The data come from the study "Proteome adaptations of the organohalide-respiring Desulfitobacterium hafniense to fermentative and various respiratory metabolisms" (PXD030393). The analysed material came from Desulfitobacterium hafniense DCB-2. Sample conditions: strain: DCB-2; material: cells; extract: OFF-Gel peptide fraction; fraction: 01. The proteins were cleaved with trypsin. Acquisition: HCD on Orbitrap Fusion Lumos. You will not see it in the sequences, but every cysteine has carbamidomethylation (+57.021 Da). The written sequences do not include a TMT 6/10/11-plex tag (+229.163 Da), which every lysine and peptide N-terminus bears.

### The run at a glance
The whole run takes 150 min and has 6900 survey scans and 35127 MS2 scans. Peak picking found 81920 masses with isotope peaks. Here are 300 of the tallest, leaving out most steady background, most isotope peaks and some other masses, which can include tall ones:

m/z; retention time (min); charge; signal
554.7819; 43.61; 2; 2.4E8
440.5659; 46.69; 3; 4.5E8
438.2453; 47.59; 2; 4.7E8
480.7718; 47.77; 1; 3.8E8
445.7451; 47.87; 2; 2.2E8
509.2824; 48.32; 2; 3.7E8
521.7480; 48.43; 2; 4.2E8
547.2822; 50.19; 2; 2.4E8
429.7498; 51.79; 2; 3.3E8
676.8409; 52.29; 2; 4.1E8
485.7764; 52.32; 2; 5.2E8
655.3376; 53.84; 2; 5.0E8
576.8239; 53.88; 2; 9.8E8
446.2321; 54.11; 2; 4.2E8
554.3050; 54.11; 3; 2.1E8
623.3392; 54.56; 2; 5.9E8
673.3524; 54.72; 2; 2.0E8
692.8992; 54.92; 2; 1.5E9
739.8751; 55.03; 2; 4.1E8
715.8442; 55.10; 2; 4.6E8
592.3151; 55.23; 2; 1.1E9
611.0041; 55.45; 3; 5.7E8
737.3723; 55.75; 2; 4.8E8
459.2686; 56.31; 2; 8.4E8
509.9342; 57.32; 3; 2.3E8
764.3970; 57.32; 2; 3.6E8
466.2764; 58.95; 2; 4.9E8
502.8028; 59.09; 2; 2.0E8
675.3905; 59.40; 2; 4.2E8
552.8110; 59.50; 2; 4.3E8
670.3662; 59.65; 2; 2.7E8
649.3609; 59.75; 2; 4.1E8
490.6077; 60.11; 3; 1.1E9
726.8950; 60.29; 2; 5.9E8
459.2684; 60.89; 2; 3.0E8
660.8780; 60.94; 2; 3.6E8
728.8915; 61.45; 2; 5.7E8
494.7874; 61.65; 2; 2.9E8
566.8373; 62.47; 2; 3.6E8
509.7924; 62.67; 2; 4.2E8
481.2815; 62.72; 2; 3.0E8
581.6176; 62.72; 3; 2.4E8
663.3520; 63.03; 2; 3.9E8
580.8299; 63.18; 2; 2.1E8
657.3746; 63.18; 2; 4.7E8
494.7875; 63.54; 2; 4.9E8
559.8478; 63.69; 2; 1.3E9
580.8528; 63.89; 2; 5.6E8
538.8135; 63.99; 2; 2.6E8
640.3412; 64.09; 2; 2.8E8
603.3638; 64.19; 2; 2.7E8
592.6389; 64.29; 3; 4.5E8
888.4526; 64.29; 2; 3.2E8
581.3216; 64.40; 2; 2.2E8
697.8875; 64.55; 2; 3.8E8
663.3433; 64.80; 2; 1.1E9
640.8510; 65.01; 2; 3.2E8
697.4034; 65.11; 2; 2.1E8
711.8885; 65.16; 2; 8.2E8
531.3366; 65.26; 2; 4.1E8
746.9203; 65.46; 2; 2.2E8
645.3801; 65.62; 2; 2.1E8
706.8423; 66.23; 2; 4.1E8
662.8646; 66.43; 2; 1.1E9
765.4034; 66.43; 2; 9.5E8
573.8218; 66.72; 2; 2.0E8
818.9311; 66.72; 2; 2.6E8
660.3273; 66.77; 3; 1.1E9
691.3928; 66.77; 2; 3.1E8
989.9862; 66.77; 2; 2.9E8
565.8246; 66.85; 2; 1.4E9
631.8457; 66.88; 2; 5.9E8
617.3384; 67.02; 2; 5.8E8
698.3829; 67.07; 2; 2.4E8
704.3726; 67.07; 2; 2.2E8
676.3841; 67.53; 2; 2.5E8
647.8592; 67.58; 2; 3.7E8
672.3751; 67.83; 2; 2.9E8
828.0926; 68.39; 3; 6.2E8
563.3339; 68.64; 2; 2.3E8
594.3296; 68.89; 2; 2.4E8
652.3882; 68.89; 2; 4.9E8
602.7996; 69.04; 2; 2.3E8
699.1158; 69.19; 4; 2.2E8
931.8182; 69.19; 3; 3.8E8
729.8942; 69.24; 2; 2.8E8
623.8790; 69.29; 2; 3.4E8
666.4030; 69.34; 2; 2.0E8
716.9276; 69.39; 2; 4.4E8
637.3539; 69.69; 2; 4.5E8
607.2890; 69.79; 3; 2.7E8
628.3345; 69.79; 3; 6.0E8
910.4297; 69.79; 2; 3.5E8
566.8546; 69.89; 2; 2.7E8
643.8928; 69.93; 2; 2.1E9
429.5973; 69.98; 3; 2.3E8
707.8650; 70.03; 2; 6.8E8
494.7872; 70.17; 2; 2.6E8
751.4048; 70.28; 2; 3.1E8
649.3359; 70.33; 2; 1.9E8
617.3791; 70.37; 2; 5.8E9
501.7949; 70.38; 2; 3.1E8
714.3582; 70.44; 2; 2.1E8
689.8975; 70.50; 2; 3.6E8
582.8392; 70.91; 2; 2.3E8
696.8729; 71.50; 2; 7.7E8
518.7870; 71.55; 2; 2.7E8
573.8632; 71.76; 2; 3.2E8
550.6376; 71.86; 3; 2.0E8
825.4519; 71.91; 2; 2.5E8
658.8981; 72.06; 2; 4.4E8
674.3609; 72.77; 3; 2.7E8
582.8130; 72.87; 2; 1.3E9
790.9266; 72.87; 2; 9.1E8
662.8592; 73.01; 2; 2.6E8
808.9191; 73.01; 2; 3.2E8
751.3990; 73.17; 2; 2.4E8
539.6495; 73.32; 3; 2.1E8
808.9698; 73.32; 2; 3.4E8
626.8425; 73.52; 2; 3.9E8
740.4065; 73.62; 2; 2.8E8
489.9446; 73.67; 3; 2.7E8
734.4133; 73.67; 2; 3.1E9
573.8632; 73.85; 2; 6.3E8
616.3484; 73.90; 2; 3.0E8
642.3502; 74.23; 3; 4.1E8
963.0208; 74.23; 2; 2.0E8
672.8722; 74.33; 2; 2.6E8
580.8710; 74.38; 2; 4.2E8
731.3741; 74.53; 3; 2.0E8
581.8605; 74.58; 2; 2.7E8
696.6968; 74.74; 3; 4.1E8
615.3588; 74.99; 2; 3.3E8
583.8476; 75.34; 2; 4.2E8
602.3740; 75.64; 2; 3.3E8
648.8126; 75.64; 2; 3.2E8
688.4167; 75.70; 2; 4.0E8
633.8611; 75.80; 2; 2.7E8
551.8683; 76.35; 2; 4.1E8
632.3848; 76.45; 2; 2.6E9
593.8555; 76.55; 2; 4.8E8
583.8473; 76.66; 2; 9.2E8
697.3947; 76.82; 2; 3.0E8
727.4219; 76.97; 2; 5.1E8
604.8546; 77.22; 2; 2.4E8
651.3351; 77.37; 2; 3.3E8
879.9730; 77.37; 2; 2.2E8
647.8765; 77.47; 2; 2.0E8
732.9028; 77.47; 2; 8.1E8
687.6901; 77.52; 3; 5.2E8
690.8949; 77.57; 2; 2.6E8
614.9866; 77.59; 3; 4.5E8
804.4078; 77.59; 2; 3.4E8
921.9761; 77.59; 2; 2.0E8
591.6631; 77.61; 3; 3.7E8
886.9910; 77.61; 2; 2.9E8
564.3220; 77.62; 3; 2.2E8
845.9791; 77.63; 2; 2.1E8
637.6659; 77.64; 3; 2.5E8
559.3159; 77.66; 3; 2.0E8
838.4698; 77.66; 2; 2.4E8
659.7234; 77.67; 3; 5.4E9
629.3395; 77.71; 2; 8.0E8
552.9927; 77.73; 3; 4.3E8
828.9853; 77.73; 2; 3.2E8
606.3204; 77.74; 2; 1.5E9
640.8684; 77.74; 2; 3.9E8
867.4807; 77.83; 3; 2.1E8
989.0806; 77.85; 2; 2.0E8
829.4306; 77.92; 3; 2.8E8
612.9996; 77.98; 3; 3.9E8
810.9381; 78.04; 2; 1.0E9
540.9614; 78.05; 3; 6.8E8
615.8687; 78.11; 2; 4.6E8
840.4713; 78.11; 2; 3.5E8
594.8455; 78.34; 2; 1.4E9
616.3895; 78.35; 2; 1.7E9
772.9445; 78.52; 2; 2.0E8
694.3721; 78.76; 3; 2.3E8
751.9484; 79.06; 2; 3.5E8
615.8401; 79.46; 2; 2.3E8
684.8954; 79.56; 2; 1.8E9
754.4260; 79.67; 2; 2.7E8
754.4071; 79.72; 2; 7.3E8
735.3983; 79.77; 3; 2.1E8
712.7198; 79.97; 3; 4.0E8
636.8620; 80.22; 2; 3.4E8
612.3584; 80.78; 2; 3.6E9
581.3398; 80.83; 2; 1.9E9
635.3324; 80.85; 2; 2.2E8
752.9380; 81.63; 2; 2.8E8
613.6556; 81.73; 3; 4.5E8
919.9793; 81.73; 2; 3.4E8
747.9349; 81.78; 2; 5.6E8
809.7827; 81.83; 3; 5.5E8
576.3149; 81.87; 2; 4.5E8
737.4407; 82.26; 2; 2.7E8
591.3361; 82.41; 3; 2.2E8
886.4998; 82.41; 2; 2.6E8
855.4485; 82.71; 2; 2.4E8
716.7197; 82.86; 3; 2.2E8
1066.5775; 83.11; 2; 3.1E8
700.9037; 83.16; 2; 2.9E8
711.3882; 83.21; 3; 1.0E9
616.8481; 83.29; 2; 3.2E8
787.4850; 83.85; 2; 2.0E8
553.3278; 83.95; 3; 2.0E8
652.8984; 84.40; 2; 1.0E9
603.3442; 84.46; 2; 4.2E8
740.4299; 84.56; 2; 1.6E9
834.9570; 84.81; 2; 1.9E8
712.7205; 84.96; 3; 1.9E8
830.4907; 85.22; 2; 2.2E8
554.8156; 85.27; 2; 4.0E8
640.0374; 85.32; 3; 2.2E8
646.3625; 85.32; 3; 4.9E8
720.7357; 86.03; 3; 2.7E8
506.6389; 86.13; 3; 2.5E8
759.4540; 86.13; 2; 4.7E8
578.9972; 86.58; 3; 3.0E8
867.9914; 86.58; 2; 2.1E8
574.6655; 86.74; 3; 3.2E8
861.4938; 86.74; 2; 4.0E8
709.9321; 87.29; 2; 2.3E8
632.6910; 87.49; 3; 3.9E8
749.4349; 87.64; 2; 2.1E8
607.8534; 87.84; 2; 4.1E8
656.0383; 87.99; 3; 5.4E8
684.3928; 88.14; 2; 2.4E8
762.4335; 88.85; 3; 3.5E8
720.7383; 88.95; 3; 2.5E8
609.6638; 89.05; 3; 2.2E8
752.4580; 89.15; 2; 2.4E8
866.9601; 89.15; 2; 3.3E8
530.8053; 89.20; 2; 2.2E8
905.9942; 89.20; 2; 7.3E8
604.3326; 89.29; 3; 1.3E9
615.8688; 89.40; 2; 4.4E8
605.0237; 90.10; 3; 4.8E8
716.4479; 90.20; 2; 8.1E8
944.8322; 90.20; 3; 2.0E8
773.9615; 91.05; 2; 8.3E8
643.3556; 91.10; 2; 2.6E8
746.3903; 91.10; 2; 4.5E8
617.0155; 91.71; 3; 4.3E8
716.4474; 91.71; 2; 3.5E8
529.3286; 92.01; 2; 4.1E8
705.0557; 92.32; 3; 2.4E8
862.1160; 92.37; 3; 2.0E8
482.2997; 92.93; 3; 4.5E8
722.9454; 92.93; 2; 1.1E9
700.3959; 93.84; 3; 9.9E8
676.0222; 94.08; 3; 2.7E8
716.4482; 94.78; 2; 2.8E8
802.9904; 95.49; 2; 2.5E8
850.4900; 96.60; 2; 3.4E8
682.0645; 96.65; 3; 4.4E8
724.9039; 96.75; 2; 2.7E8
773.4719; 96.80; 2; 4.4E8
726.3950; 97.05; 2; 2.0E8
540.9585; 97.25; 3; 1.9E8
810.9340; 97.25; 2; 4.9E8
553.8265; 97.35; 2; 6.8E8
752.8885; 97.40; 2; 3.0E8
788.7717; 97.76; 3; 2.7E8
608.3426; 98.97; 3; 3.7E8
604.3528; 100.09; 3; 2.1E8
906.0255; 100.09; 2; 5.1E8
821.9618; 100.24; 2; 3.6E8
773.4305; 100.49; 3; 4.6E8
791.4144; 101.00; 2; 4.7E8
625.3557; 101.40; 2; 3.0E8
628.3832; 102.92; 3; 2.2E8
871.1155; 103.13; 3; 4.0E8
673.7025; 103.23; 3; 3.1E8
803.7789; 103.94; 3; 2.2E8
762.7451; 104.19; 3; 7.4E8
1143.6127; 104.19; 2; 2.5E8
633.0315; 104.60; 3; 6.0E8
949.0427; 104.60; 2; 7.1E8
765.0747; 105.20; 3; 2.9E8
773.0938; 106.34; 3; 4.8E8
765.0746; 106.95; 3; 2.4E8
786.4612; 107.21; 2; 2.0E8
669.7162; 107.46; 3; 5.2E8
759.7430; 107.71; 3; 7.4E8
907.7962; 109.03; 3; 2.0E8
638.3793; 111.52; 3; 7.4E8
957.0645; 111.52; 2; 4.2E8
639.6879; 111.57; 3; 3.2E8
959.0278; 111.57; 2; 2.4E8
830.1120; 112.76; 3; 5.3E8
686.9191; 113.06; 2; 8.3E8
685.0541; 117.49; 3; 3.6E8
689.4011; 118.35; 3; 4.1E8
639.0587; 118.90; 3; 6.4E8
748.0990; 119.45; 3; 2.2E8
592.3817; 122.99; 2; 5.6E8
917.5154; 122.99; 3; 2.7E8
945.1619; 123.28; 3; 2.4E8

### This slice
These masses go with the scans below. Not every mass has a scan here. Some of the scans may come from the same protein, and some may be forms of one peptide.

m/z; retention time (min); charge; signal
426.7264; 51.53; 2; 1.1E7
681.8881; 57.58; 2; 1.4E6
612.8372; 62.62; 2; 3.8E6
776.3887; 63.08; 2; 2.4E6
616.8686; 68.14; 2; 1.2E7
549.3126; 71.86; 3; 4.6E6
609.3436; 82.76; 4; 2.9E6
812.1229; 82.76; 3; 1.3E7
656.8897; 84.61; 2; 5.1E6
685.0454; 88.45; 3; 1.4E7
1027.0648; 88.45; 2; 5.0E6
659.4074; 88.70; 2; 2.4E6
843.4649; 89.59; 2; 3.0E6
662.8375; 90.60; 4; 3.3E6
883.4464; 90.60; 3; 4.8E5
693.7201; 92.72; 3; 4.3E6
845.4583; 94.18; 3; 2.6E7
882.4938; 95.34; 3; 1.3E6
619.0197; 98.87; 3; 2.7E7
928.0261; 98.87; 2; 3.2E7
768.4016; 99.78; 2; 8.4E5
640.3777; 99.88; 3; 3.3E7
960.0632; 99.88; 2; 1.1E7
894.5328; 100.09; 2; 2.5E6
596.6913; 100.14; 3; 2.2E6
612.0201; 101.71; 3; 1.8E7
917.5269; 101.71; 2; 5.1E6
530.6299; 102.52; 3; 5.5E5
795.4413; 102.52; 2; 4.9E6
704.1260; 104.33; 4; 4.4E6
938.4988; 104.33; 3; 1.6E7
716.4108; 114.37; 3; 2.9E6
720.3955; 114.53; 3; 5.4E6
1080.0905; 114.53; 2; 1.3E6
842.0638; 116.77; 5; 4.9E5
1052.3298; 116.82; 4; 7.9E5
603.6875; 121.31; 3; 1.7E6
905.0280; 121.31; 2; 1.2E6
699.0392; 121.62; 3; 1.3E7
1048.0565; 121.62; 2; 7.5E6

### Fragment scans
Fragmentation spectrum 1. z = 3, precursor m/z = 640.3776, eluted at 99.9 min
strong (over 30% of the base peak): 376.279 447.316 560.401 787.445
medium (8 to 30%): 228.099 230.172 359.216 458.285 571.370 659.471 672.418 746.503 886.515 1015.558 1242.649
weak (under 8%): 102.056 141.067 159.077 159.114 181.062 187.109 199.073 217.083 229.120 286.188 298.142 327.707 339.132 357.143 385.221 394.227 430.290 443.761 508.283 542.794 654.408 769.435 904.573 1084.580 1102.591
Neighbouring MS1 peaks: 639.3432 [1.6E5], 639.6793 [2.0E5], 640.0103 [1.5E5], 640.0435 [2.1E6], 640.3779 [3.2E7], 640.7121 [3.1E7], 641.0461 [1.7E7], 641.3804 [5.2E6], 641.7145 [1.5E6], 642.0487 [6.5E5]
Fragment assignments: 376.28 (y1), 447.32 (y2), 560.40 (y3), 659.47 (y4), 746.50 (y5), 904.57 (y7), 359.22 (b1), 458.29 (b2), 571.37 (b3), 672.42 (b4), 787.45 (b5), 886.52 (b6), 1015.56 (b7), 1102.59 (b8), 654.41 (b4-H2O), 769.44 (b5-H2O), 1084.58 (b8-H2O), 1242.65 (b10-H2O), 430.29 (a2), 141.07 (int SA-H2O), 159.08 (int SA), 159.11 (int SV-CO), 187.11 (int SV), 199.07 (int TD-H2O), 217.08 (int TD), 229.12 (int VE), 102.06 (imm. E), 230.17 (cleaved tag)
Candidates:
  EVLTDVESASVLAK, near certain, 99%

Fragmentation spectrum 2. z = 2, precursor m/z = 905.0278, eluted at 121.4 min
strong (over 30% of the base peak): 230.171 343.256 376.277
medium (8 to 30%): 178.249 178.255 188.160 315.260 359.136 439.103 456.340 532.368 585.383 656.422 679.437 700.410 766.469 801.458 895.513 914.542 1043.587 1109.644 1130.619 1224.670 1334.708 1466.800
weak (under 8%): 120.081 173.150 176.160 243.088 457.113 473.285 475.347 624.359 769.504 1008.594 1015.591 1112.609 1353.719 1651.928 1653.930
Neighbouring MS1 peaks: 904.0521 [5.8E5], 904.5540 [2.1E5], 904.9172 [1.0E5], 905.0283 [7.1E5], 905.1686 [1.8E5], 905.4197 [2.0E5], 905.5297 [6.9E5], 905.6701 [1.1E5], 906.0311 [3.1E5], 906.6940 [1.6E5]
Fragment assignments: 376.28 (y1), 475.35 (y2), 532.37 (y3), 679.44 (y4), 766.47 (y5), 895.51 (y6), 1008.59 (y7), 1109.64 (y8), 1224.67 (y9), 1353.72 (y10), 1466.80 (y11), 343.26 (b1), 456.34 (b2), 585.38 (b3), 700.41 (b4), 801.46 (b5), 914.54 (b6), 1043.59 (b7), 1130.62 (b8), 1334.71 (b10), 1112.61 (b8-H2O), 315.26 (a1), 1015.59 (a7), 120.08 (imm. F), 230.17 (cleaved tag)
Candidates:
  ILEDTLESFGVK, near certain, 99%

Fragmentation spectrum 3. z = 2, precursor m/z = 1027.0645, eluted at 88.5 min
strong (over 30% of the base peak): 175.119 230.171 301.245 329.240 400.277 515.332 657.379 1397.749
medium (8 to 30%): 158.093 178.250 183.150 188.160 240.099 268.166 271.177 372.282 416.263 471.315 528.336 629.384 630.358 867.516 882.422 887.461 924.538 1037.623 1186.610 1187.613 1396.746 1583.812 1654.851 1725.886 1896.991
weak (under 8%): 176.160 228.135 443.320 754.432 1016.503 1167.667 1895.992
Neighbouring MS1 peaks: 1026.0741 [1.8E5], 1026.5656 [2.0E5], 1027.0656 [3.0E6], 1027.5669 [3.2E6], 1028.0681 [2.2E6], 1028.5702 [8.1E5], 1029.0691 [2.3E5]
Fragment assignments: 175.12 (y1), 416.26 (y3), 515.33 (y4), 630.36 (y5), 887.46 (y7), 1016.50 (y8), 1186.61 (y10), 1396.75 (y12), 329.24 (b1), 400.28 (b2), 471.32 (b3), 528.34 (b4), 657.38 (b5), 754.43 (b6), 867.52 (b7), 924.54 (b8), 1037.62 (b9), 158.09 (y1-NH3), 271.18 (y2-NH3), 301.25 (a1), 372.28 (a2), 443.32 (a3), 629.38 (a5), 228.14 (int VQ), 268.17 (int PLG), 230.17 (cleaved tag)
Candidates:
  VAAGEPLGIEQEDVQIR, near certain, 99%

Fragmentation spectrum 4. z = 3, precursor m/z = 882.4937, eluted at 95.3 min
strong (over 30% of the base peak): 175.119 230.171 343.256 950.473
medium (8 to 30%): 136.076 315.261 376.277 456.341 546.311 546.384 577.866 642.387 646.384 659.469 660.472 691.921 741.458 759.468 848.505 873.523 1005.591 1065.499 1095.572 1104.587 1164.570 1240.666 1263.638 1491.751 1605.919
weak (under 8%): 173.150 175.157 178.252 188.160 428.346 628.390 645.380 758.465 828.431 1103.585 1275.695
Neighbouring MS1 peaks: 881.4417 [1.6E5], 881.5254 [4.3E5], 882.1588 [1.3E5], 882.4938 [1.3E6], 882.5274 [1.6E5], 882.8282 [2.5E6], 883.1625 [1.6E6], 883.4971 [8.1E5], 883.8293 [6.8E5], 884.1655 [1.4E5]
Fragment assignments: 175.12 (y1), 950.47 (y8), 1065.50 (y9), 1164.57 (y10), 1263.64 (y11), 1491.75 (y13), 1095.57 (y17²⁺), 343.26 (b1), 456.34 (b2), 577.87 (b6²⁺), 642.39 (b7²⁺), 691.92 (b8²⁺), 741.46 (b9²⁺), 848.51 (b11²⁺), 315.26 (a1), 428.35 (a2), 828.43 (int PEKDE), 136.08 (imm. Y), 230.17 (cleaved tag)
Candidates:
  LIPEKDEVVVDANAQYLDR, near certain, 99%

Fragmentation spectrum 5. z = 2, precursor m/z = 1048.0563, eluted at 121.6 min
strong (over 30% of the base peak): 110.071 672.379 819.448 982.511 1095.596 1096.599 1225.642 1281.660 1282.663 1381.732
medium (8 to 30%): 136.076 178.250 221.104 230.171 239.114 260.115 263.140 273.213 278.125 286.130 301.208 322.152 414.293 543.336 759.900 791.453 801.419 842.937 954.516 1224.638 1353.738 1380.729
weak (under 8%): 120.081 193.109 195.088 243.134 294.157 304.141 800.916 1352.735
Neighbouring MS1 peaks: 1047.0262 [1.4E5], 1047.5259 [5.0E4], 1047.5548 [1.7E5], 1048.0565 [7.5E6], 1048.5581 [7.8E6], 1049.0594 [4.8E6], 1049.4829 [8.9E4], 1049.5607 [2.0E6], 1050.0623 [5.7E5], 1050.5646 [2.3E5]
Fragment assignments: 263.14 (y2), 301.21 (b1), 414.29 (b2), 543.34 (b3), 672.38 (b4), 819.45 (b5), 982.51 (b6), 1095.60 (b7), 1224.64 (b8), 1281.66 (b9), 1380.73 (b10), 800.92 (b12-H2O²⁺), 273.21 (a1), 791.45 (a5), 954.52 (a6), 1352.74 (a10), 221.10 (int HT-H2O), 239.11 (int HT), 243.13 (int LE), 294.16 (int GVH), 110.07 (imm. H), 120.08 (imm. F), 136.08 (imm. Y), 230.17 (cleaved tag), 1096.60 (b7 13C), 1225.64 (b8 13C), 1282.66 (b9 13C)
Candidates:
  ALEEFYIEGVHTTIPF, near certain, 99%

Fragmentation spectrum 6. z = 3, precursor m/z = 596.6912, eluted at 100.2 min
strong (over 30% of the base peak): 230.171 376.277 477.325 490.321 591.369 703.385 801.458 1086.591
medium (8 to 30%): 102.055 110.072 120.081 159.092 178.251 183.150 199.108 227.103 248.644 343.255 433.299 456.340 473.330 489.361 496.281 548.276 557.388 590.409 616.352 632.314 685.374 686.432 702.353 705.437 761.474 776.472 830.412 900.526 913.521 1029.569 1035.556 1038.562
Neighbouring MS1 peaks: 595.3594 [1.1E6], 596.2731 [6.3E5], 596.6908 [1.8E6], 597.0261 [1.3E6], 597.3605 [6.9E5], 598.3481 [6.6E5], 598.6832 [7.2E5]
Fragment assignments: 376.28 (y1), 477.33 (y2), 590.41 (y3), 705.44 (y4), 776.47 (y5), 616.35 (b4), 703.39 (b5), 913.52 (b7), 685.37 (b5-H2O), 496.28 (int PIVAD), 230.17 (cleaved tag)
Candidates:
  DITGSPIVADLTK, near certain, 98%

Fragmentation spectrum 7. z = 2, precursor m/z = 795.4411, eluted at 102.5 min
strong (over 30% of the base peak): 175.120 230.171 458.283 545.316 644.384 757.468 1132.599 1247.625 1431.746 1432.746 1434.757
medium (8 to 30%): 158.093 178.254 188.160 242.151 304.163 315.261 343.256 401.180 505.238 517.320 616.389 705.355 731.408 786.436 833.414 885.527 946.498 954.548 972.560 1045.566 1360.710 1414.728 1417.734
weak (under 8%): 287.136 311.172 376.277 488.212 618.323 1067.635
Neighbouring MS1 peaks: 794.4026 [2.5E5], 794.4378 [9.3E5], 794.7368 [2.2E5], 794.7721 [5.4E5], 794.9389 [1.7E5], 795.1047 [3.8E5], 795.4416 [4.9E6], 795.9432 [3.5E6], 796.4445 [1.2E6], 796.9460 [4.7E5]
Fragment assignments: 175.12 (y1), 304.16 (y2), 505.24 (y4), 618.32 (y5), 705.36 (y6), 833.41 (y7), 946.50 (y8), 1045.57 (y9), 1132.60 (y10), 1247.63 (y11), 343.26 (b1), 458.28 (b2), 545.32 (b3), 644.38 (b4), 757.47 (b5), 885.53 (b6), 972.56 (b7), 158.09 (y1-NH3), 287.14 (y2-NH3), 401.18 (y3-NH3), 488.21 (y4-NH3), 954.55 (b7-H2O), 1067.64 (b8-H2O), 315.26 (a1), 517.32 (a3), 616.39 (a4), 786.44 (p-H2O²⁺), 242.15 (int IQ), 230.17 (cleaved tag)
Candidates:
  LDSVIQSLSNER, near certain, 99%

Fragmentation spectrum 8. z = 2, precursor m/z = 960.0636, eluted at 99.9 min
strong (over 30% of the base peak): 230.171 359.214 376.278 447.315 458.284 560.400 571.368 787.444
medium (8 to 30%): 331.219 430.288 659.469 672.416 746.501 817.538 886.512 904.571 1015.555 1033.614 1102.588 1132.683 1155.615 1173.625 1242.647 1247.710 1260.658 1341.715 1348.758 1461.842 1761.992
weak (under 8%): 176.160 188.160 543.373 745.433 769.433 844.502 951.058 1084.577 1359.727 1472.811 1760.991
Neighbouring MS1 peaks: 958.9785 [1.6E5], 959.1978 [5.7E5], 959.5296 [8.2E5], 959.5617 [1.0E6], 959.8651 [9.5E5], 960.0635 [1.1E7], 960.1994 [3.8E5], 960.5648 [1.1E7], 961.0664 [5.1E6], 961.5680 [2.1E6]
The same neutral mass as scan 1, in a different charge state and at about the same time. Recurring here: that scan's b7, b8, y1, y2, y3, y4, y5 and y7.
Fragment assignments: 376.28 (y1), 447.32 (y2), 560.40 (y3), 659.47 (y4), 746.50 (y5), 817.54 (y6), 904.57 (y7), 1033.61 (y8), 1132.68 (y9), 1247.71 (y10), 1348.76 (y11), 1461.84 (y12), 359.21 (b1), 458.28 (b2), 571.37 (b3), 672.42 (b4), 787.44 (b5), 886.51 (b6), 1015.56 (b7), 1102.59 (b8), 1173.63 (b9), 1260.66 (b10), 1359.73 (b11), 1472.81 (b12), 769.43 (b5-H2O), 1084.58 (b8-H2O), 1155.62 (b9-H2O), 1242.65 (b10-H2O), 1341.72 (b11-H2O), 331.22 (a1), 430.29 (a2), 543.37 (a3), 951.06 (p-H2O²⁺), 230.17 (cleaved tag)
Candidates:
  EVLTDVESASVLAK, near certain, 99%

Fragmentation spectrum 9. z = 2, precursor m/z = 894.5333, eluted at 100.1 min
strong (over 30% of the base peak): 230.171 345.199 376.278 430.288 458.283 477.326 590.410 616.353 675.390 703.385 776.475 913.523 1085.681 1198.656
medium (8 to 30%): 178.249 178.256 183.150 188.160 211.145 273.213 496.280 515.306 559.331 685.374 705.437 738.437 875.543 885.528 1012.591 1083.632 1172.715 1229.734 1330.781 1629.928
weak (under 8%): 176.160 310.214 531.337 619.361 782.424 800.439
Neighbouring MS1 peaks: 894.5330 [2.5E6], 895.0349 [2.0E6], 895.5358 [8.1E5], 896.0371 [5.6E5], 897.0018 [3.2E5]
The same neutral mass as scan 6, at another charge and at about the same time. The peaks in common include scan 6's b4, b5, b7, y1, y2, y3, y4 and y5.
Fragment assignments: 376.28 (y1), 477.33 (y2), 590.41 (y3), 705.44 (y4), 776.48 (y5), 875.54 (y6), 1085.68 (y8), 1172.72 (y9), 1229.73 (y10), 1330.78 (y11), 345.20 (b1), 458.28 (b2), 559.33 (b3), 616.35 (b4), 703.39 (b5), 800.44 (b6), 913.52 (b7), 1012.59 (b8), 1083.63 (b9), 1198.66 (b10), 685.37 (b5-H2O), 782.42 (b6-H2O), 430.29 (a2), 531.34 (a3), 675.39 (a5), 885.53 (p-H2O²⁺), 183.15 (int PI-CO), 211.15 (int PI), 310.21 (int PIV), 496.28 (int PIVAD), 230.17 (cleaved tag)
Candidates:
  DITGSPIVADLTK, near certain, 99%

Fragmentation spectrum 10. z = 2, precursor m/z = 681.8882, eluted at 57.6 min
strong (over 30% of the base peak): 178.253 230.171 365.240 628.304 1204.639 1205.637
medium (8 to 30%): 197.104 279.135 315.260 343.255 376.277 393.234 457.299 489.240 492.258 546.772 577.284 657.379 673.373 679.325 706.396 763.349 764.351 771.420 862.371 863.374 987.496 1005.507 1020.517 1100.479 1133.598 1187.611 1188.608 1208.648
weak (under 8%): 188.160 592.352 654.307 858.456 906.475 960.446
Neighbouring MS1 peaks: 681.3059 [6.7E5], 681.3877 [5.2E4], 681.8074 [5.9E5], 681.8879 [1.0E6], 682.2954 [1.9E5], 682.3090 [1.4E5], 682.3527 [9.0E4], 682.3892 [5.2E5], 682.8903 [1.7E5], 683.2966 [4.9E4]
Fragment assignments: 376.28 (y1), 592.35 (y3), 706.40 (y4), 906.48 (y6), 1020.52 (y7), 343.26 (b1), 457.30 (b2), 657.38 (b4), 771.42 (b5), 858.46 (b6), 987.50 (b7), 315.26 (a1), 673.37 (p-NH3²⁺), 230.17 (cleaved tag)
Candidates:
  INAENSEK, near certain, 99%

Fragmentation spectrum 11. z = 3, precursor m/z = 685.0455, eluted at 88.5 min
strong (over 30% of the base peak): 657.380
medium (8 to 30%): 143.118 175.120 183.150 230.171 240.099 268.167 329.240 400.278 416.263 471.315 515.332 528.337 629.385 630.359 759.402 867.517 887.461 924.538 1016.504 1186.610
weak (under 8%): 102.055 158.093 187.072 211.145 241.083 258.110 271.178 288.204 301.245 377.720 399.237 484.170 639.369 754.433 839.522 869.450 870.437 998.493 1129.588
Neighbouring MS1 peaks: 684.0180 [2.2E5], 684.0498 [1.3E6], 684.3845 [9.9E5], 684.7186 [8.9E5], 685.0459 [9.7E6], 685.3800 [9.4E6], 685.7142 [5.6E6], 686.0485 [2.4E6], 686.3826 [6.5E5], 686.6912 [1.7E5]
Same neutral mass as scan 3, at another charge and at about the same time. Recurring here: scan 3's b8, y1, y3, y4, y5, y7, y8 and y10.
Fragment assignments: 175.12 (y1), 288.20 (y2), 416.26 (y3), 515.33 (y4), 630.36 (y5), 759.40 (y6), 887.46 (y7), 1016.50 (y8), 1129.59 (y9), 1186.61 (y10), 329.24 (b1), 400.28 (b2), 471.32 (b3), 528.34 (b4), 657.38 (b5), 754.43 (b6), 867.52 (b7), 924.54 (b8), 158.09 (y1-NH3), 271.18 (y2-NH3), 399.24 (y3-NH3), 869.45 (y7-H2O), 870.44 (y7-NH3), 998.49 (y8-H2O), 639.37 (b5-H2O), 301.25 (a1), 629.39 (a5), 839.52 (a7), 183.15 (int PL-CO), 187.07 (int GE), 211.15 (int PL), 240.10 (int EQ-H2O), 258.11 (int EQ), 268.17 (int PLG), 102.06 (imm. E), 230.17 (cleaved tag)
Candidates:
  VAAGEPLGIEQEDVQIR, near certain, 99%

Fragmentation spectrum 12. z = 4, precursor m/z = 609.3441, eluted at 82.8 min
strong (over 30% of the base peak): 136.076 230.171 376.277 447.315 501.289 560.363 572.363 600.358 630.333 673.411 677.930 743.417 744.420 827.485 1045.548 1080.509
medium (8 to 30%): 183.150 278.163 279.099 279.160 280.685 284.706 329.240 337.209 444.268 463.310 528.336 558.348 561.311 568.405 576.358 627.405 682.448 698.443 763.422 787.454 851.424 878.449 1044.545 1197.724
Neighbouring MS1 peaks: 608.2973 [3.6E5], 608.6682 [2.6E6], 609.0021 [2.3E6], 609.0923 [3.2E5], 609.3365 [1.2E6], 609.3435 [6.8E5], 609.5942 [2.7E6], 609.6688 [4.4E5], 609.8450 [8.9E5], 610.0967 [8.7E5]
Fragment assignments: 376.28 (y1), 447.32 (y2), 576.36 (y3), 673.41 (y4), 337.21 (y4²⁺), 787.45 (y5), 677.93 (y8²⁺), 329.24 (b1), 444.27 (b2), 501.29 (b3), 600.36 (b4), 763.42 (b5), 878.45 (b6), 1080.51 (b8), 558.35 (y3-H2O), 572.36 (a4), 279.10 (int YD), 568.41 (int PLK), 682.45 (int PLKN), 136.08 (imm. Y), 230.17 (cleaved tag)
Candidates:
  VDGVYDSDPLKNPEAK, near certain, 99%

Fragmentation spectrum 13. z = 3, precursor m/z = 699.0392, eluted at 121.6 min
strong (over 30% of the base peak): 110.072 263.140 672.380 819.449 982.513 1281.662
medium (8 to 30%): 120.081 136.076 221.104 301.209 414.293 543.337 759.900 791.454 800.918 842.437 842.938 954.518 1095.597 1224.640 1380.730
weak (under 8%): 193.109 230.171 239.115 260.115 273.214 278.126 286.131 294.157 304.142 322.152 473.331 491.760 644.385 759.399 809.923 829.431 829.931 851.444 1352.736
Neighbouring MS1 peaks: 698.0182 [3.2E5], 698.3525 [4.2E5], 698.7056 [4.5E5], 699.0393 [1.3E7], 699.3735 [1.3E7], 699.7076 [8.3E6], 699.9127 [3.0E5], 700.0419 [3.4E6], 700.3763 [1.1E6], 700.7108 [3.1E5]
The same neutral mass as scan 5, in a different charge state and at about the same time. The peaks in common include that scan's b4, b5, b6, b7, b8, b9, b10 and y2.
Fragment assignments: 263.14 (y2), 301.21 (b1), 414.29 (b2), 543.34 (b3), 672.38 (b4), 819.45 (b5), 982.51 (b6), 1095.60 (b7), 1224.64 (b8), 1281.66 (b9), 1380.73 (b10), 759.40 (b11²⁺), 809.92 (b12²⁺), 491.76 (y9-H2O²⁺), 800.92 (b12-H2O²⁺), 851.44 (b13-H2O²⁺), 273.21 (a1), 644.39 (a4), 791.45 (a5), 954.52 (a6), 1352.74 (a10), 221.10 (int HT-H2O), 239.12 (int HT), 294.16 (int GVH), 110.07 (imm. H), 120.08 (imm. F), 136.08 (imm. Y), 230.17 (cleaved tag), 759.90 (b11²⁺ 13C)
Candidates:
  ALEEFYIEGVHTTIPF, near certain, 99%

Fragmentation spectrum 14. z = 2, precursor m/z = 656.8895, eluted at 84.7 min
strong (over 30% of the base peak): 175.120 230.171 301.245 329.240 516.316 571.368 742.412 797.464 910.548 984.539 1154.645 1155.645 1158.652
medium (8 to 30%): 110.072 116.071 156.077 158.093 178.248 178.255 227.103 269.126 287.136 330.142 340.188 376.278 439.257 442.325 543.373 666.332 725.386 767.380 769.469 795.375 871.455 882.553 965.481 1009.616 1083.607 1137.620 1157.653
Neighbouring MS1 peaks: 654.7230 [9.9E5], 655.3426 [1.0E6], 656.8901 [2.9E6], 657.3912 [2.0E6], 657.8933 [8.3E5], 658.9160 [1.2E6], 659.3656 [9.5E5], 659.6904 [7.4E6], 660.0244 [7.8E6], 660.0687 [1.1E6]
Fragment assignments: 175.12 (y1), 516.32 (y4), 742.41 (y6), 871.46 (y7), 984.54 (y8), 329.24 (b1), 442.33 (b2), 571.37 (b3), 797.46 (b5), 910.55 (b6), 1009.62 (b7), 158.09 (y1-NH3), 287.14 (y2-NH3), 725.39 (y6-NH3), 301.25 (a1), 543.37 (a3), 769.47 (a5), 882.55 (a6), 227.10 (int EP), 340.19 (int LEP), 439.26 (int PELV), 230.17 (cleaved tag)
Candidates:
  VLEPELVER, near certain, 99%

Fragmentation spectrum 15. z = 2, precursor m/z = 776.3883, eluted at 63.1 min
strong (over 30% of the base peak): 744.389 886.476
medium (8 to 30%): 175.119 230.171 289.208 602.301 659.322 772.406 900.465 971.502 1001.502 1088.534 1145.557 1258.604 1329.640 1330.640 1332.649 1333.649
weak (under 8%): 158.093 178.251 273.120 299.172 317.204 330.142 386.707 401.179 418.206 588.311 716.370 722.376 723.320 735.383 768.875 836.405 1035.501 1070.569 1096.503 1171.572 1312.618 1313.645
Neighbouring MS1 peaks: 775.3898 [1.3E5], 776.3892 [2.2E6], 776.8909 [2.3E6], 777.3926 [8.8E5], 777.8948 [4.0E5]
Fragment assignments: 175.12 (y1), 418.21 (y4), 588.31 (y6), 716.37 (y7), 886.48 (y9), 1001.50 (y10), 1088.53 (y11), 317.20 (b1), 723.32 (b5), 836.41 (b6), 1035.50 (b8), 158.09 (y1-NH3), 273.12 (y2-NH3), 330.14 (y3-NH3), 401.18 (y4-NH3), 1171.57 (y12-CH4SO), 602.30 (b4-CH4SO), 659.32 (b5-CH4SO), 772.41 (b6-CH4SO), 900.47 (b7-CH4SO), 971.50 (b8-CH4SO), 1070.57 (b9-CH4SO), 289.21 (a1), 744.39 (p-CH4SO²⁺), 299.17 (int GLQ), 230.17 (cleaved tag)
Candidates:
  SM(+15.99)SDGLQAVAGDR, near certain, 99%

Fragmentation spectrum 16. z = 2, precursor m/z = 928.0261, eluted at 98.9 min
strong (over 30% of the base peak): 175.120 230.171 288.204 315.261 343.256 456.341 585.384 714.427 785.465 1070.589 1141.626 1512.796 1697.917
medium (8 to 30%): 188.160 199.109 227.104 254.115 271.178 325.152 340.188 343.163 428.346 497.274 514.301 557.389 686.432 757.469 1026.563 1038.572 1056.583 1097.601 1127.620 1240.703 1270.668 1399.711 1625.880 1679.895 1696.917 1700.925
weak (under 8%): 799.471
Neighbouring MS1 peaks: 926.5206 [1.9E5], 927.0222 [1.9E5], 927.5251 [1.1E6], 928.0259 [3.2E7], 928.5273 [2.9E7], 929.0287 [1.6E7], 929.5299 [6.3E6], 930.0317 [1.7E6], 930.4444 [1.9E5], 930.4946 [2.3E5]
Fragment assignments: 175.12 (y1), 288.20 (y2), 514.30 (y4), 799.47 (y7), 1070.59 (y10), 1141.63 (y11), 1270.67 (y12), 1399.71 (y13), 1512.80 (y14), 343.26 (b1), 456.34 (b2), 585.38 (b3), 714.43 (b4), 785.47 (b5), 1056.58 (b8), 1127.62 (b9), 1240.70 (b10), 271.18 (y2-NH3), 497.27 (y4-NH3), 1038.57 (b8-H2O), 315.26 (a1), 428.35 (a2), 557.39 (a3), 686.43 (a4), 757.47 (a5), 199.11 (int TP), 227.10 (int PE), 340.19 (int PEL), 343.16 (int APSS), 230.17 (cleaved tag)
Candidates:
  LLEEAPSSALTPELR, near certain, 99%

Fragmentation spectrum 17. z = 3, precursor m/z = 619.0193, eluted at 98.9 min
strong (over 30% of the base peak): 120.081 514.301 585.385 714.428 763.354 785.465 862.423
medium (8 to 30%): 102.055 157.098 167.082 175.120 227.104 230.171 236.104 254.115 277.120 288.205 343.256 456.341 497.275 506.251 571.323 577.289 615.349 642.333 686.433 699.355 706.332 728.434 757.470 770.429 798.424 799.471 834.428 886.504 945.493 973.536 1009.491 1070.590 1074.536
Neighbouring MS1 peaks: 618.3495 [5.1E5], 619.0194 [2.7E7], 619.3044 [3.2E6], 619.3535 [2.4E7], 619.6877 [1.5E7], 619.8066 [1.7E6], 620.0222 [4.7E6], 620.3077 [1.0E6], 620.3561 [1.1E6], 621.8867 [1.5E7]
Same neutral mass as scan 16, in a different charge state and at about the same time. The peaks in common include scan 16's b3, b4, b5, y1, y2, y4, y7 and y10.
Fragment assignments: 175.12 (y1), 288.21 (y2), 514.30 (y4), 615.35 (y5), 728.43 (y6), 799.47 (y7), 886.50 (y8), 973.54 (y9), 1070.59 (y10), 571.32 (y11²⁺), 343.26 (b1), 456.34 (b2), 585.39 (b3), 714.43 (b4), 785.47 (b5), 497.28 (y4-NH3), 686.43 (a4), 757.47 (a5), 227.10 (int PE), 102.06 (imm. E), 230.17 (cleaved tag)
Candidates:
  LLEEAPSSALTPELR, near certain, 99%

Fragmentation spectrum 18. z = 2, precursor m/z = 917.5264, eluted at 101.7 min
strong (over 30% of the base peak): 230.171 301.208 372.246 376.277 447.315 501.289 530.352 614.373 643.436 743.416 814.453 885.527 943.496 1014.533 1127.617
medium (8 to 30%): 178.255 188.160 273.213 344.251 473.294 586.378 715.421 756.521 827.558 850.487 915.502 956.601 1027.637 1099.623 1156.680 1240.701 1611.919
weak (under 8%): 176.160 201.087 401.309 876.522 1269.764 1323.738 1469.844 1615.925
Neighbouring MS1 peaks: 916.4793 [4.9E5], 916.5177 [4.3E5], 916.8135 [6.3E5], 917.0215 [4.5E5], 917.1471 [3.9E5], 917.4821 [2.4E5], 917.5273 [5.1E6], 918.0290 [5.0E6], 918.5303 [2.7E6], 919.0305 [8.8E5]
Fragment assignments: 376.28 (y1), 447.32 (y2), 301.21 (b1), 372.25 (b2), 501.29 (b3), 614.37 (b4), 743.42 (b5), 814.45 (b6), 943.50 (b7), 1014.53 (b8), 1127.62 (b9), 1240.70 (b10), 530.35 (y3-CH4SO), 643.44 (y4-CH4SO), 756.52 (y5-CH4SO), 827.56 (y6-CH4SO), 956.60 (y7-CH4SO), 1027.64 (y8-CH4SO), 1156.68 (y9-CH4SO), 1269.76 (y10-CH4SO), 1469.84 (y12-CH4SO), 1323.74 (b11-CH4SO), 273.21 (a1), 344.25 (a2), 473.29 (a3), 586.38 (a4), 715.42 (a5), 915.50 (a7), 1099.62 (a9), 885.53 (p-CH4SO²⁺), 201.09 (int AE), 230.17 (cleaved tag)
Candidates:
  AAEIEAEAILM(+15.99)AK, near certain, 99%

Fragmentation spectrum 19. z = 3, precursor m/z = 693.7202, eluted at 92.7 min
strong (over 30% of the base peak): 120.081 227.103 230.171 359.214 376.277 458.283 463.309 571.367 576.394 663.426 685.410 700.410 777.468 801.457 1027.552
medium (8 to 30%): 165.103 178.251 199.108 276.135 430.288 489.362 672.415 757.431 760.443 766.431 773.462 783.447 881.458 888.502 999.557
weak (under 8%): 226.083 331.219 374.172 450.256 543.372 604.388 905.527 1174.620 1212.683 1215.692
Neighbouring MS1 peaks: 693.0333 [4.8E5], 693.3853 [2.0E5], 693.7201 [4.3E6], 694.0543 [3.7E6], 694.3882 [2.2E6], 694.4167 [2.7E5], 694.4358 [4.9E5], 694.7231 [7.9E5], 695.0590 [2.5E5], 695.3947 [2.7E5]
Fragment assignments: 376.28 (y1), 463.31 (y2), 576.39 (y3), 663.43 (y4), 777.47 (y5), 905.53 (y6), 359.21 (b1), 458.28 (b2), 571.37 (b3), 700.41 (b4), 801.46 (b5), 1027.55 (b7), 1174.62 (b8), 760.44 (y5-NH3), 888.50 (y6-NH3), 783.45 (b5-H2O), 331.22 (a1), 430.29 (a2), 543.37 (a3), 672.42 (a4), 773.46 (a5), 999.56 (a7), 199.11 (int TP), 227.10 (int PE), 276.14 (int FQ), 374.17 (int PEF), 120.08 (imm. F), 230.17 (cleaved tag)
Candidates:
  EVLETPEFQNSLSK, near certain, 99%

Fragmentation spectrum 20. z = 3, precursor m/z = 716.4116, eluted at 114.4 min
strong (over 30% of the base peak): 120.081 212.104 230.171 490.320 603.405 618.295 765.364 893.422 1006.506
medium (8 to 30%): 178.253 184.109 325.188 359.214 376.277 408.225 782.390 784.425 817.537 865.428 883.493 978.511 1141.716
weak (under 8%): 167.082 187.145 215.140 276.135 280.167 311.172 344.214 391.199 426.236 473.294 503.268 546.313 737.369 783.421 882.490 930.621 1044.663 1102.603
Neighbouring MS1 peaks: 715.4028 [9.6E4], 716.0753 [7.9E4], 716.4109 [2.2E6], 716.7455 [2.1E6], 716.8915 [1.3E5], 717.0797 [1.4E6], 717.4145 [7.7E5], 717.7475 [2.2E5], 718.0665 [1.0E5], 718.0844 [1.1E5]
Fragment assignments: 376.28 (y1), 490.32 (y2), 603.41 (y3), 817.54 (y5), 930.62 (y6), 1044.66 (y7), 1141.72 (y8), 359.21 (b1), 503.27 (b3), 618.30 (b4), 765.36 (b5), 893.42 (b6), 1006.51 (b7), 473.29 (y2-NH3), 737.37 (a5), 865.43 (a6), 978.51 (a7), 184.11 (int PN-CO), 187.15 (int LT-CO), 212.10 (int PN), 215.14 (int LT), 276.14 (int FQ), 325.19 (int LPN), 426.24 (int PNLT), 120.08 (imm. F), 230.17 (cleaved tag)
Candidates:
  ESGDFQLPNLTLLNK, near certain, 99%

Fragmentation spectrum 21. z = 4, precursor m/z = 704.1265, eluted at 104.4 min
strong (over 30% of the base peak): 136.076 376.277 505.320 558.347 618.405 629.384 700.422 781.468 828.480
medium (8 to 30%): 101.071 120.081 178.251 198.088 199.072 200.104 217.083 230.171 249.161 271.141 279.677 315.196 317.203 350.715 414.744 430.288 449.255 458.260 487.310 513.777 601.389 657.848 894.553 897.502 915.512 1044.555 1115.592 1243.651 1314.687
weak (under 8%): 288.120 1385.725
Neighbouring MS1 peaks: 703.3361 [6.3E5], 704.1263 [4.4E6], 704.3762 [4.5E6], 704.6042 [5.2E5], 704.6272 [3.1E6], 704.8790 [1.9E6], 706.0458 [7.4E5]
Fragment assignments: 376.28 (y1), 505.32 (y2), 618.41 (y3), 781.47 (y4), 894.55 (y5), 317.20 (b1), 430.29 (b2), 558.35 (b3), 629.38 (b4), 700.42 (b5), 828.48 (b6), 915.51 (b7), 1044.56 (b8), 1115.59 (b9), 1243.65 (b10), 1314.69 (b11), 1385.73 (b12), 487.31 (y2-H2O), 897.50 (b7-H2O), 601.39 (a4), 199.07 (int SE-H2O), 200.10 (int QA), 217.08 (int SE), 271.14 (int QAA), 288.12 (int SEA), 101.07 (imm. Q), 120.08 (imm. F), 136.08 (imm. Y), 230.17 (cleaved tag)
Candidates:
  SIQAAQSEAQAAFGNSEIYLEK, near certain, 99%

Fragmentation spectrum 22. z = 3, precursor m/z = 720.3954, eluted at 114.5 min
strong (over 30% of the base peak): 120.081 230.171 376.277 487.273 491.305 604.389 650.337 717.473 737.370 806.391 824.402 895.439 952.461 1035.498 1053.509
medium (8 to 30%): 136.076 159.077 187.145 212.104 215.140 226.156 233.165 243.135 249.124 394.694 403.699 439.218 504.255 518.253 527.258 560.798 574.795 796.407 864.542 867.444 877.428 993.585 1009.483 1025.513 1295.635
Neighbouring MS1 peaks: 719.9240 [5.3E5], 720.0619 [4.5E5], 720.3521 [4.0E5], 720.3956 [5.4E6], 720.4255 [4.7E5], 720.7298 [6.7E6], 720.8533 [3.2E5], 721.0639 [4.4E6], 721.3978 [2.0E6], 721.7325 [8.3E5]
Fragment assignments: 376.28 (y1), 491.31 (y2), 604.39 (y3), 717.47 (y4), 864.54 (y5), 993.59 (y6), 487.27 (b3), 650.34 (b4), 737.37 (b5), 824.40 (b6), 895.44 (b7), 952.46 (b8), 1053.51 (b9), 1295.64 (b11), 806.39 (b6-H2O), 877.43 (b7-H2O), 1035.50 (b9-H2O), 796.41 (a6), 867.44 (a7), 1025.51 (a9), 159.08 (int SA), 187.15 (int TI-CO), 215.14 (int TI), 243.14 (int IE), 120.08 (imm. F), 136.08 (imm. Y), 230.17 (cleaved tag)
Candidates:
  AADYSSAGTIEFLLDK, near certain, 99%

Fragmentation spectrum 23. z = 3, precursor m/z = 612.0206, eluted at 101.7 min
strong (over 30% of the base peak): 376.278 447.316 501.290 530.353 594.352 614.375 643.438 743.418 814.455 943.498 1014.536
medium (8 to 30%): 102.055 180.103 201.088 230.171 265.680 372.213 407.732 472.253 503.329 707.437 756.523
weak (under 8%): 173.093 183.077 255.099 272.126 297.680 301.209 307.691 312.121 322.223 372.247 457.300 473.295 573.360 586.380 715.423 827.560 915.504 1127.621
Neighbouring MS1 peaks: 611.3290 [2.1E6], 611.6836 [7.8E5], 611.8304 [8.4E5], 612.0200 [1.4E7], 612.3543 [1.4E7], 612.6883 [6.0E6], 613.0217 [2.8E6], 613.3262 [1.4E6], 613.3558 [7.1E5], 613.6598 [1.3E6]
Same neutral mass as scan 18, at another charge and at about the same time. Recurring here: scan 18's b4, b5, b6, b7, b8, b9, y1 and y2.
Fragment assignments: 376.28 (y1), 447.32 (y2), 594.35 (y3), 297.68 (y3²⁺), 707.44 (y4), 301.21 (b1), 372.25 (b2), 501.29 (b3), 614.38 (b4), 743.42 (b5), 814.46 (b6), 943.50 (b7), 1014.54 (b8), 1127.62 (b9), 530.35 (y3-CH4SO), 265.68 (y3-CH4SO²⁺), 643.44 (y4-CH4SO), 756.52 (y5-CH4SO), 827.56 (y6-CH4SO), 473.30 (a3), 586.38 (a4), 715.42 (a5), 915.50 (a7), 173.09 (int AE-CO), 183.08 (int AE-H2O), 201.09 (int AE), 272.13 (int AEA), 102.06 (imm. E), 230.17 (cleaved tag)
Candidates:
  AAEIEAEAILM(+15.99)AK, near certain, 99%

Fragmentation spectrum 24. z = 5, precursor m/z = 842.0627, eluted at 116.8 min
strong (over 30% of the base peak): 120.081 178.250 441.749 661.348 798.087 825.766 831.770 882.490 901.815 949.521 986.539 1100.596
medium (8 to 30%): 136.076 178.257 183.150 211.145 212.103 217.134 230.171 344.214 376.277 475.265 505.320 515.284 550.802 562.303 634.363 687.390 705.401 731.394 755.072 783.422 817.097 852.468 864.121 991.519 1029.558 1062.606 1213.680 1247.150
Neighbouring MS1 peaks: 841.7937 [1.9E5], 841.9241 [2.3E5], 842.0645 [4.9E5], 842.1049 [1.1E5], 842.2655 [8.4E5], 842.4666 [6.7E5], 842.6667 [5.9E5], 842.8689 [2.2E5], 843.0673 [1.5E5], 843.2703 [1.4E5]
Fragment assignments: 376.28 (y1), 505.32 (y2), 634.36 (y3), 705.40 (y4), 852.47 (y5), 949.52 (y6), 475.27 (y6²⁺), 1062.61 (y7), 687.39 (b4), 986.54 (b7), 562.30 (b8²⁺), 991.52 (b14²⁺), 661.35 (b14³⁺), 731.39 (b16³⁺), 755.07 (b17³⁺), 798.09 (b18³⁺), 1247.15 (b19²⁺), 831.77 (b19³⁺), 864.12 (b20³⁺), 901.82 (b21³⁺), 183.15 (int PL-CO), 211.15 (int PL), 120.08 (imm. F), 230.17 (cleaved tag)
Candidates:
  TLQDLADHGGEEEKPLAETPIIQTVLPFAEEK, near certain, 99%

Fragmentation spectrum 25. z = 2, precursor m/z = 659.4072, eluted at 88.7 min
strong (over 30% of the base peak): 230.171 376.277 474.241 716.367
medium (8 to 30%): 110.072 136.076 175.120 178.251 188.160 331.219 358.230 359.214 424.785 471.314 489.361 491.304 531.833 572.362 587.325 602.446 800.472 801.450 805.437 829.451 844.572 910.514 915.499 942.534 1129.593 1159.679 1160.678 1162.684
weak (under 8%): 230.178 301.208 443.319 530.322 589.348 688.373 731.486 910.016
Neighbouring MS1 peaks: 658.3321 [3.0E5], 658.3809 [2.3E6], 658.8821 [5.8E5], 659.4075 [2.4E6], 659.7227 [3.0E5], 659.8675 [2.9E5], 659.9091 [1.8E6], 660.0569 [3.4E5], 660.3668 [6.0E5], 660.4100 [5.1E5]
Fragment assignments: 376.28 (y1), 489.36 (y2), 602.45 (y3), 731.49 (y4), 844.57 (y5), 359.21 (b1), 474.24 (b2), 587.33 (b3), 716.37 (b4), 829.45 (b5), 942.53 (b6), 331.22 (a1), 688.37 (a4), 230.17 (cleaved tag)
Candidates:
  EDLELIK, very likely, 90%
  EDIELLK, long shot, 10%
I/L variants: identical fragment masses.

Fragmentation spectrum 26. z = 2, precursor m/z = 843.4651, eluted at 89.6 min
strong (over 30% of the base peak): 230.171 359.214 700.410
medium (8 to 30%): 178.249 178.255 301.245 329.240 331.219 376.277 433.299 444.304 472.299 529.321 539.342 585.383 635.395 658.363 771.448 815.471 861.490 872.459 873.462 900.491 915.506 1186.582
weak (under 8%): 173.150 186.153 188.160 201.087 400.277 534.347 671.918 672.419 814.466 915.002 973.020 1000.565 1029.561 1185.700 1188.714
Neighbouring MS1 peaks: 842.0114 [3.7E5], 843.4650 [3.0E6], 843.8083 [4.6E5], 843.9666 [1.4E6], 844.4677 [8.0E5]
Fragment assignments: 376.28 (y1), 539.34 (y2), 814.47 (y4), 329.24 (b1), 400.28 (b2), 529.32 (b3), 658.36 (b4), 872.46 (b6), 301.25 (a1), 230.17 (cleaved tag)
Candidates:
  VAEEVDQFYK, near certain, 99%

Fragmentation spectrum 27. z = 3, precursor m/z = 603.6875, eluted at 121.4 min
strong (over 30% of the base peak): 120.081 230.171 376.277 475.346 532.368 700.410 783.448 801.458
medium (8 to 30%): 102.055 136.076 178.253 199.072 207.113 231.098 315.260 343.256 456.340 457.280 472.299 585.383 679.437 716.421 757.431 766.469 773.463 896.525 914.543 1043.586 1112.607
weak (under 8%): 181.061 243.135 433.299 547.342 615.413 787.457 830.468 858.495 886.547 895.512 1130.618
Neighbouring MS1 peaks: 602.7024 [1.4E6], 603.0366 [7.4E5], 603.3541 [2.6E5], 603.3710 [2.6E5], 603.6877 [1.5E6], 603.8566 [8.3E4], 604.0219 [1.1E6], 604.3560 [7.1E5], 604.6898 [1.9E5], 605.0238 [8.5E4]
Same neutral mass as scan 2, at another charge and at about the same time. Shared peaks include scan 2's b7, b8, y1, y2, y3, y4, y5 and y6.
Fragment assignments: 376.28 (y1), 475.35 (y2), 532.37 (y3), 679.44 (y4), 766.47 (y5), 895.51 (y6), 343.26 (b1), 456.34 (b2), 585.38 (b3), 700.41 (b4), 801.46 (b5), 914.54 (b6), 1043.59 (b7), 1130.62 (b8), 783.45 (b5-H2O), 896.53 (b6-H2O), 1112.61 (b8-H2O), 315.26 (a1), 773.46 (a5), 886.55 (a6), 243.14 (int LE), 102.06 (imm. E), 120.08 (imm. F), 230.17 (cleaved tag)
Candidates:
  ILEDTLESFGVK, near certain, 99%

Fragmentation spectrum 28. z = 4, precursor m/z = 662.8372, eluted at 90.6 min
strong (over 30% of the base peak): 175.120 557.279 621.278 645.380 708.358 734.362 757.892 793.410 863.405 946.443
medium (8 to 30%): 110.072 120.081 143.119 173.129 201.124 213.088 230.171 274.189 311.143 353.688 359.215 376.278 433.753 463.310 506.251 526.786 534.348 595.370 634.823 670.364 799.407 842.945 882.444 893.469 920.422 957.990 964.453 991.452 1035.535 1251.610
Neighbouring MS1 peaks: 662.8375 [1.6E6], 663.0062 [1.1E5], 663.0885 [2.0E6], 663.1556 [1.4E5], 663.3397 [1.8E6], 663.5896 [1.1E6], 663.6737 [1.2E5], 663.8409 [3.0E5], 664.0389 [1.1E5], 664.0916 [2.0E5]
Fragment assignments: 175.12 (y1), 274.19 (y2), 595.37 (y5), 433.75 (y7²⁺), 526.79 (y9²⁺), 634.82 (y11²⁺), 708.36 (y12²⁺), 757.89 (y13²⁺), 793.41 (y14²⁺), 842.95 (y15²⁺), 893.47 (y16²⁺), 957.99 (y17²⁺), 359.22 (b1), 506.25 (b2), 621.28 (b3), 734.36 (b4), 863.41 (b5), 964.45 (b6), 1035.54 (y9-NH3), 1251.61 (y11-NH3), 557.28 (b3-CH4SO), 670.36 (b4-CH4SO), 799.41 (b5-CH4SO), 946.44 (b6-H2O), 173.13 (int TV-CO), 201.12 (int TV), 110.07 (imm. H), 120.08 (imm. F), 230.17 (cleaved tag)
Candidates:
  EM(+15.99)DIETVAVFSEADRDALHVR, near certain, 99%

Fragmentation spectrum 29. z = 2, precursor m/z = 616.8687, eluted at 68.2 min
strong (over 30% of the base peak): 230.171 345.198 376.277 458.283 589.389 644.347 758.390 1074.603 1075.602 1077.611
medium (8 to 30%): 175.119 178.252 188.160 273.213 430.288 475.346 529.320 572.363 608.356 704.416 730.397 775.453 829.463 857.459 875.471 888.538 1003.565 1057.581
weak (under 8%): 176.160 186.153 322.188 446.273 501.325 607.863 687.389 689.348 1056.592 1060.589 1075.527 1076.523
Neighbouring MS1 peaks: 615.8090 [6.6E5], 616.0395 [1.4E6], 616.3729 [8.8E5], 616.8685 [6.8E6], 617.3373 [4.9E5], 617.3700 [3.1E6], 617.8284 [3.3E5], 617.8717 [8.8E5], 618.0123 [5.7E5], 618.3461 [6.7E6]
Fragment assignments: 376.28 (y1), 475.35 (y2), 589.39 (y3), 704.42 (y4), 775.45 (y5), 888.54 (y6), 345.20 (b1), 458.28 (b2), 529.32 (b3), 644.35 (b4), 758.39 (b5), 857.46 (b6), 572.36 (y3-NH3), 687.39 (y4-NH3), 430.29 (a2), 501.33 (a3), 730.40 (a5), 829.46 (a6), 607.86 (p-H2O²⁺), 608.36 (p-NH3²⁺), 230.17 (cleaved tag)
Candidates:
  DLADNVK, near certain, 99%

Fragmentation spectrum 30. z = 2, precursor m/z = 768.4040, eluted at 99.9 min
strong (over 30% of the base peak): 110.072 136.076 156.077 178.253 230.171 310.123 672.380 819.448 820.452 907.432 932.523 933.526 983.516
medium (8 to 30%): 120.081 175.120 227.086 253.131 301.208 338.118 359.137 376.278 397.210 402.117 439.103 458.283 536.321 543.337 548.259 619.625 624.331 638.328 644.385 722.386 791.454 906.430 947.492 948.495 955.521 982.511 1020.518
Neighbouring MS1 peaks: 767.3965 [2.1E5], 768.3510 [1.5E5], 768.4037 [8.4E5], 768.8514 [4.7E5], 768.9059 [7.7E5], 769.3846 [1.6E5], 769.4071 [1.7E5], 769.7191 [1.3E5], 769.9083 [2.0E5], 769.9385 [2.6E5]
Against scan 13, this peptide measures about 559.30 Da lighter. Shared peaks include that scan's b1, b3, b4, b5 and b6.
Fragment assignments: 156.08 (y1), 301.21 (b1), 543.34 (b3), 672.38 (b4), 819.45 (b5), 982.51 (b6), 644.39 (a4), 791.45 (a5), 110.07 (imm. H), 120.08 (imm. F), 136.08 (imm. Y), 230.17 (cleaved tag)
Candidates:
  ALEEFYIEGVH, near certain, 99%

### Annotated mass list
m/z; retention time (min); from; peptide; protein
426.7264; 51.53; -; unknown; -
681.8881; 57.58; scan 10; INAENSEK; Biotin carboxylase (B8FQ64)
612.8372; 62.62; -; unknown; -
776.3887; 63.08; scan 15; SM(+15.99)SDGLQAVAGDR; Na/Pi-cotransporter II-related protein (B8FZF8)
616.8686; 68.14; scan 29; DLADNVK; Cell divisionFtsK/SpoIIIE (B8G093)
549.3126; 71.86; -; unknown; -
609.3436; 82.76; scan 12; VDGVYDSDPLKNPEAK; pyrH
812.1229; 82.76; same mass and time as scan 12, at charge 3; VDGVYDSDPLKNPEAK; pyrH
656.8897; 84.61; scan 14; VLEPELVER; Cell divisionFtsK/SpoIIIE (B8G093)
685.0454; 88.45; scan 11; VAAGEPLGIEQEDVQIR; Biotin carboxylase (B8FQ64)
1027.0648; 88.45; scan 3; VAAGEPLGIEQEDVQIR; Biotin carboxylase (B8FQ64)
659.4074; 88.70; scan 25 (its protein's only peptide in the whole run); EDLELIK; AAA ATPase (B8FRF3) (rests on one peptide)
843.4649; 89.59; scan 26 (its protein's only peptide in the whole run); VAEEVDQFYK; Uncharacterized protein (B8FYJ6) (rests on one peptide)
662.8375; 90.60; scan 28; EM(+15.99)DIETVAVFSEADRDALHVR; Biotin carboxylase (B8FQ64)
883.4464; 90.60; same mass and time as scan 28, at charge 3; EM(+15.99)DIETVAVFSEADRDALHVR; Biotin carboxylase (B8FQ64)
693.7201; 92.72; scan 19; EVLETPEFQNSLSK; Cell divisionFtsK/SpoIIIE (B8G093)
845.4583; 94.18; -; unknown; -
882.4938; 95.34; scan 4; LIPEKDEVVVDANAQYLDR; Na/Pi-cotransporter II-related protein (B8FZF8)
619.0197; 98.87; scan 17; LLEEAPSSALTPELR; Biotin carboxylase (B8FQ64)
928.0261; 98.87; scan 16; LLEEAPSSALTPELR; Biotin carboxylase (B8FQ64)
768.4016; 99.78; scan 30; ALEEFYIEGVH; Biotin carboxylase (B8FQ64)
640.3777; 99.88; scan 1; EVLTDVESASVLAK; Biotin carboxylase (B8FQ64)
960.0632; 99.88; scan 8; EVLTDVESASVLAK; Biotin carboxylase (B8FQ64)
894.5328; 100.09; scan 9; DITGSPIVADLTK; Cell divisionFtsK/SpoIIIE (B8G093)
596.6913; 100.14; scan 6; DITGSPIVADLTK; Cell divisionFtsK/SpoIIIE (B8G093)
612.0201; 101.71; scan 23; AAEIEAEAILM(+15.99)AK; pyrH
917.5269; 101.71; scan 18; AAEIEAEAILM(+15.99)AK; pyrH
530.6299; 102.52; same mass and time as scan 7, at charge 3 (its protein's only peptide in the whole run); LDSVIQSLSNER; DUF2089 domain-containing protein (B8FZS2) (rests on one peptide)
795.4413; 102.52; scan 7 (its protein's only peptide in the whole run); LDSVIQSLSNER; DUF2089 domain-containing protein (B8FZS2) (rests on one peptide)
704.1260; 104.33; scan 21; SIQAAQSEAQAAFGNSEIYLEK; Biotin carboxylase (B8FQ64)
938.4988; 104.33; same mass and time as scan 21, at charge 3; SIQAAQSEAQAAFGNSEIYLEK; Biotin carboxylase (B8FQ64)
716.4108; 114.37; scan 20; ESGDFQLPNLTLLNK; Cell divisionFtsK/SpoIIIE (B8G093)
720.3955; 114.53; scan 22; AADYSSAGTIEFLLDK; Biotin carboxylase (B8FQ64)
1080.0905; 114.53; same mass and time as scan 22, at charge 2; AADYSSAGTIEFLLDK; Biotin carboxylase (B8FQ64)
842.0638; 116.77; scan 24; TLQDLADHGGEEEKPLAETPIIQTVLPFAEEK; Cell divisionFtsK/SpoIIIE (B8G093)
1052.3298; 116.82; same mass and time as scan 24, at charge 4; TLQDLADHGGEEEKPLAETPIIQTVLPFAEEK; Cell divisionFtsK/SpoIIIE (B8G093)
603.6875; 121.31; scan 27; ILEDTLESFGVK; Cell divisionFtsK/SpoIIIE (B8G093)
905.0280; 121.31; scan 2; ILEDTLESFGVK; Cell divisionFtsK/SpoIIIE (B8G093)
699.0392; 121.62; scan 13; ALEEFYIEGVHTTIPF; Biotin carboxylase (B8FQ64)
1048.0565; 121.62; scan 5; ALEEFYIEGVHTTIPF; Biotin carboxylase (B8FQ64)

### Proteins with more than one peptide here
- Scans 1, 3, 5, 8, 10, 11, 13, 16, 17, 21, 22, 28 and 30: 9 peptides of Biotin carboxylase (Dhaf_3507, B8FQ64). These scans cover residues 23-43, 136-149, 180-201, 238-252, 265-280, 315-331, 339-346 and 406-421 of its 448 residues.
- Scans 2, 6, 9, 14, 19, 20, 24, 27 and 29: 7 peptides of Cell divisionFtsK/SpoIIIE (Dhaf_3131, B8G093). These scans cover residues 230-238, 244-275, 297-311, 323-341, 413-426 and 434-446 of its 779 residues.
- Scans 4 and 15: 2 peptides of Na/Pi-cotransporter II-related protein (Dhaf_0173, B8FZF8). These scans cover residues 23-35 and 324-342 of its 559 residues.
- Scans 12, 18 and 23: 2 peptides of Uridylate kinase (pyrH, Q24UF9). These scans cover residues 150-162 and 164-179 of its 240 residues.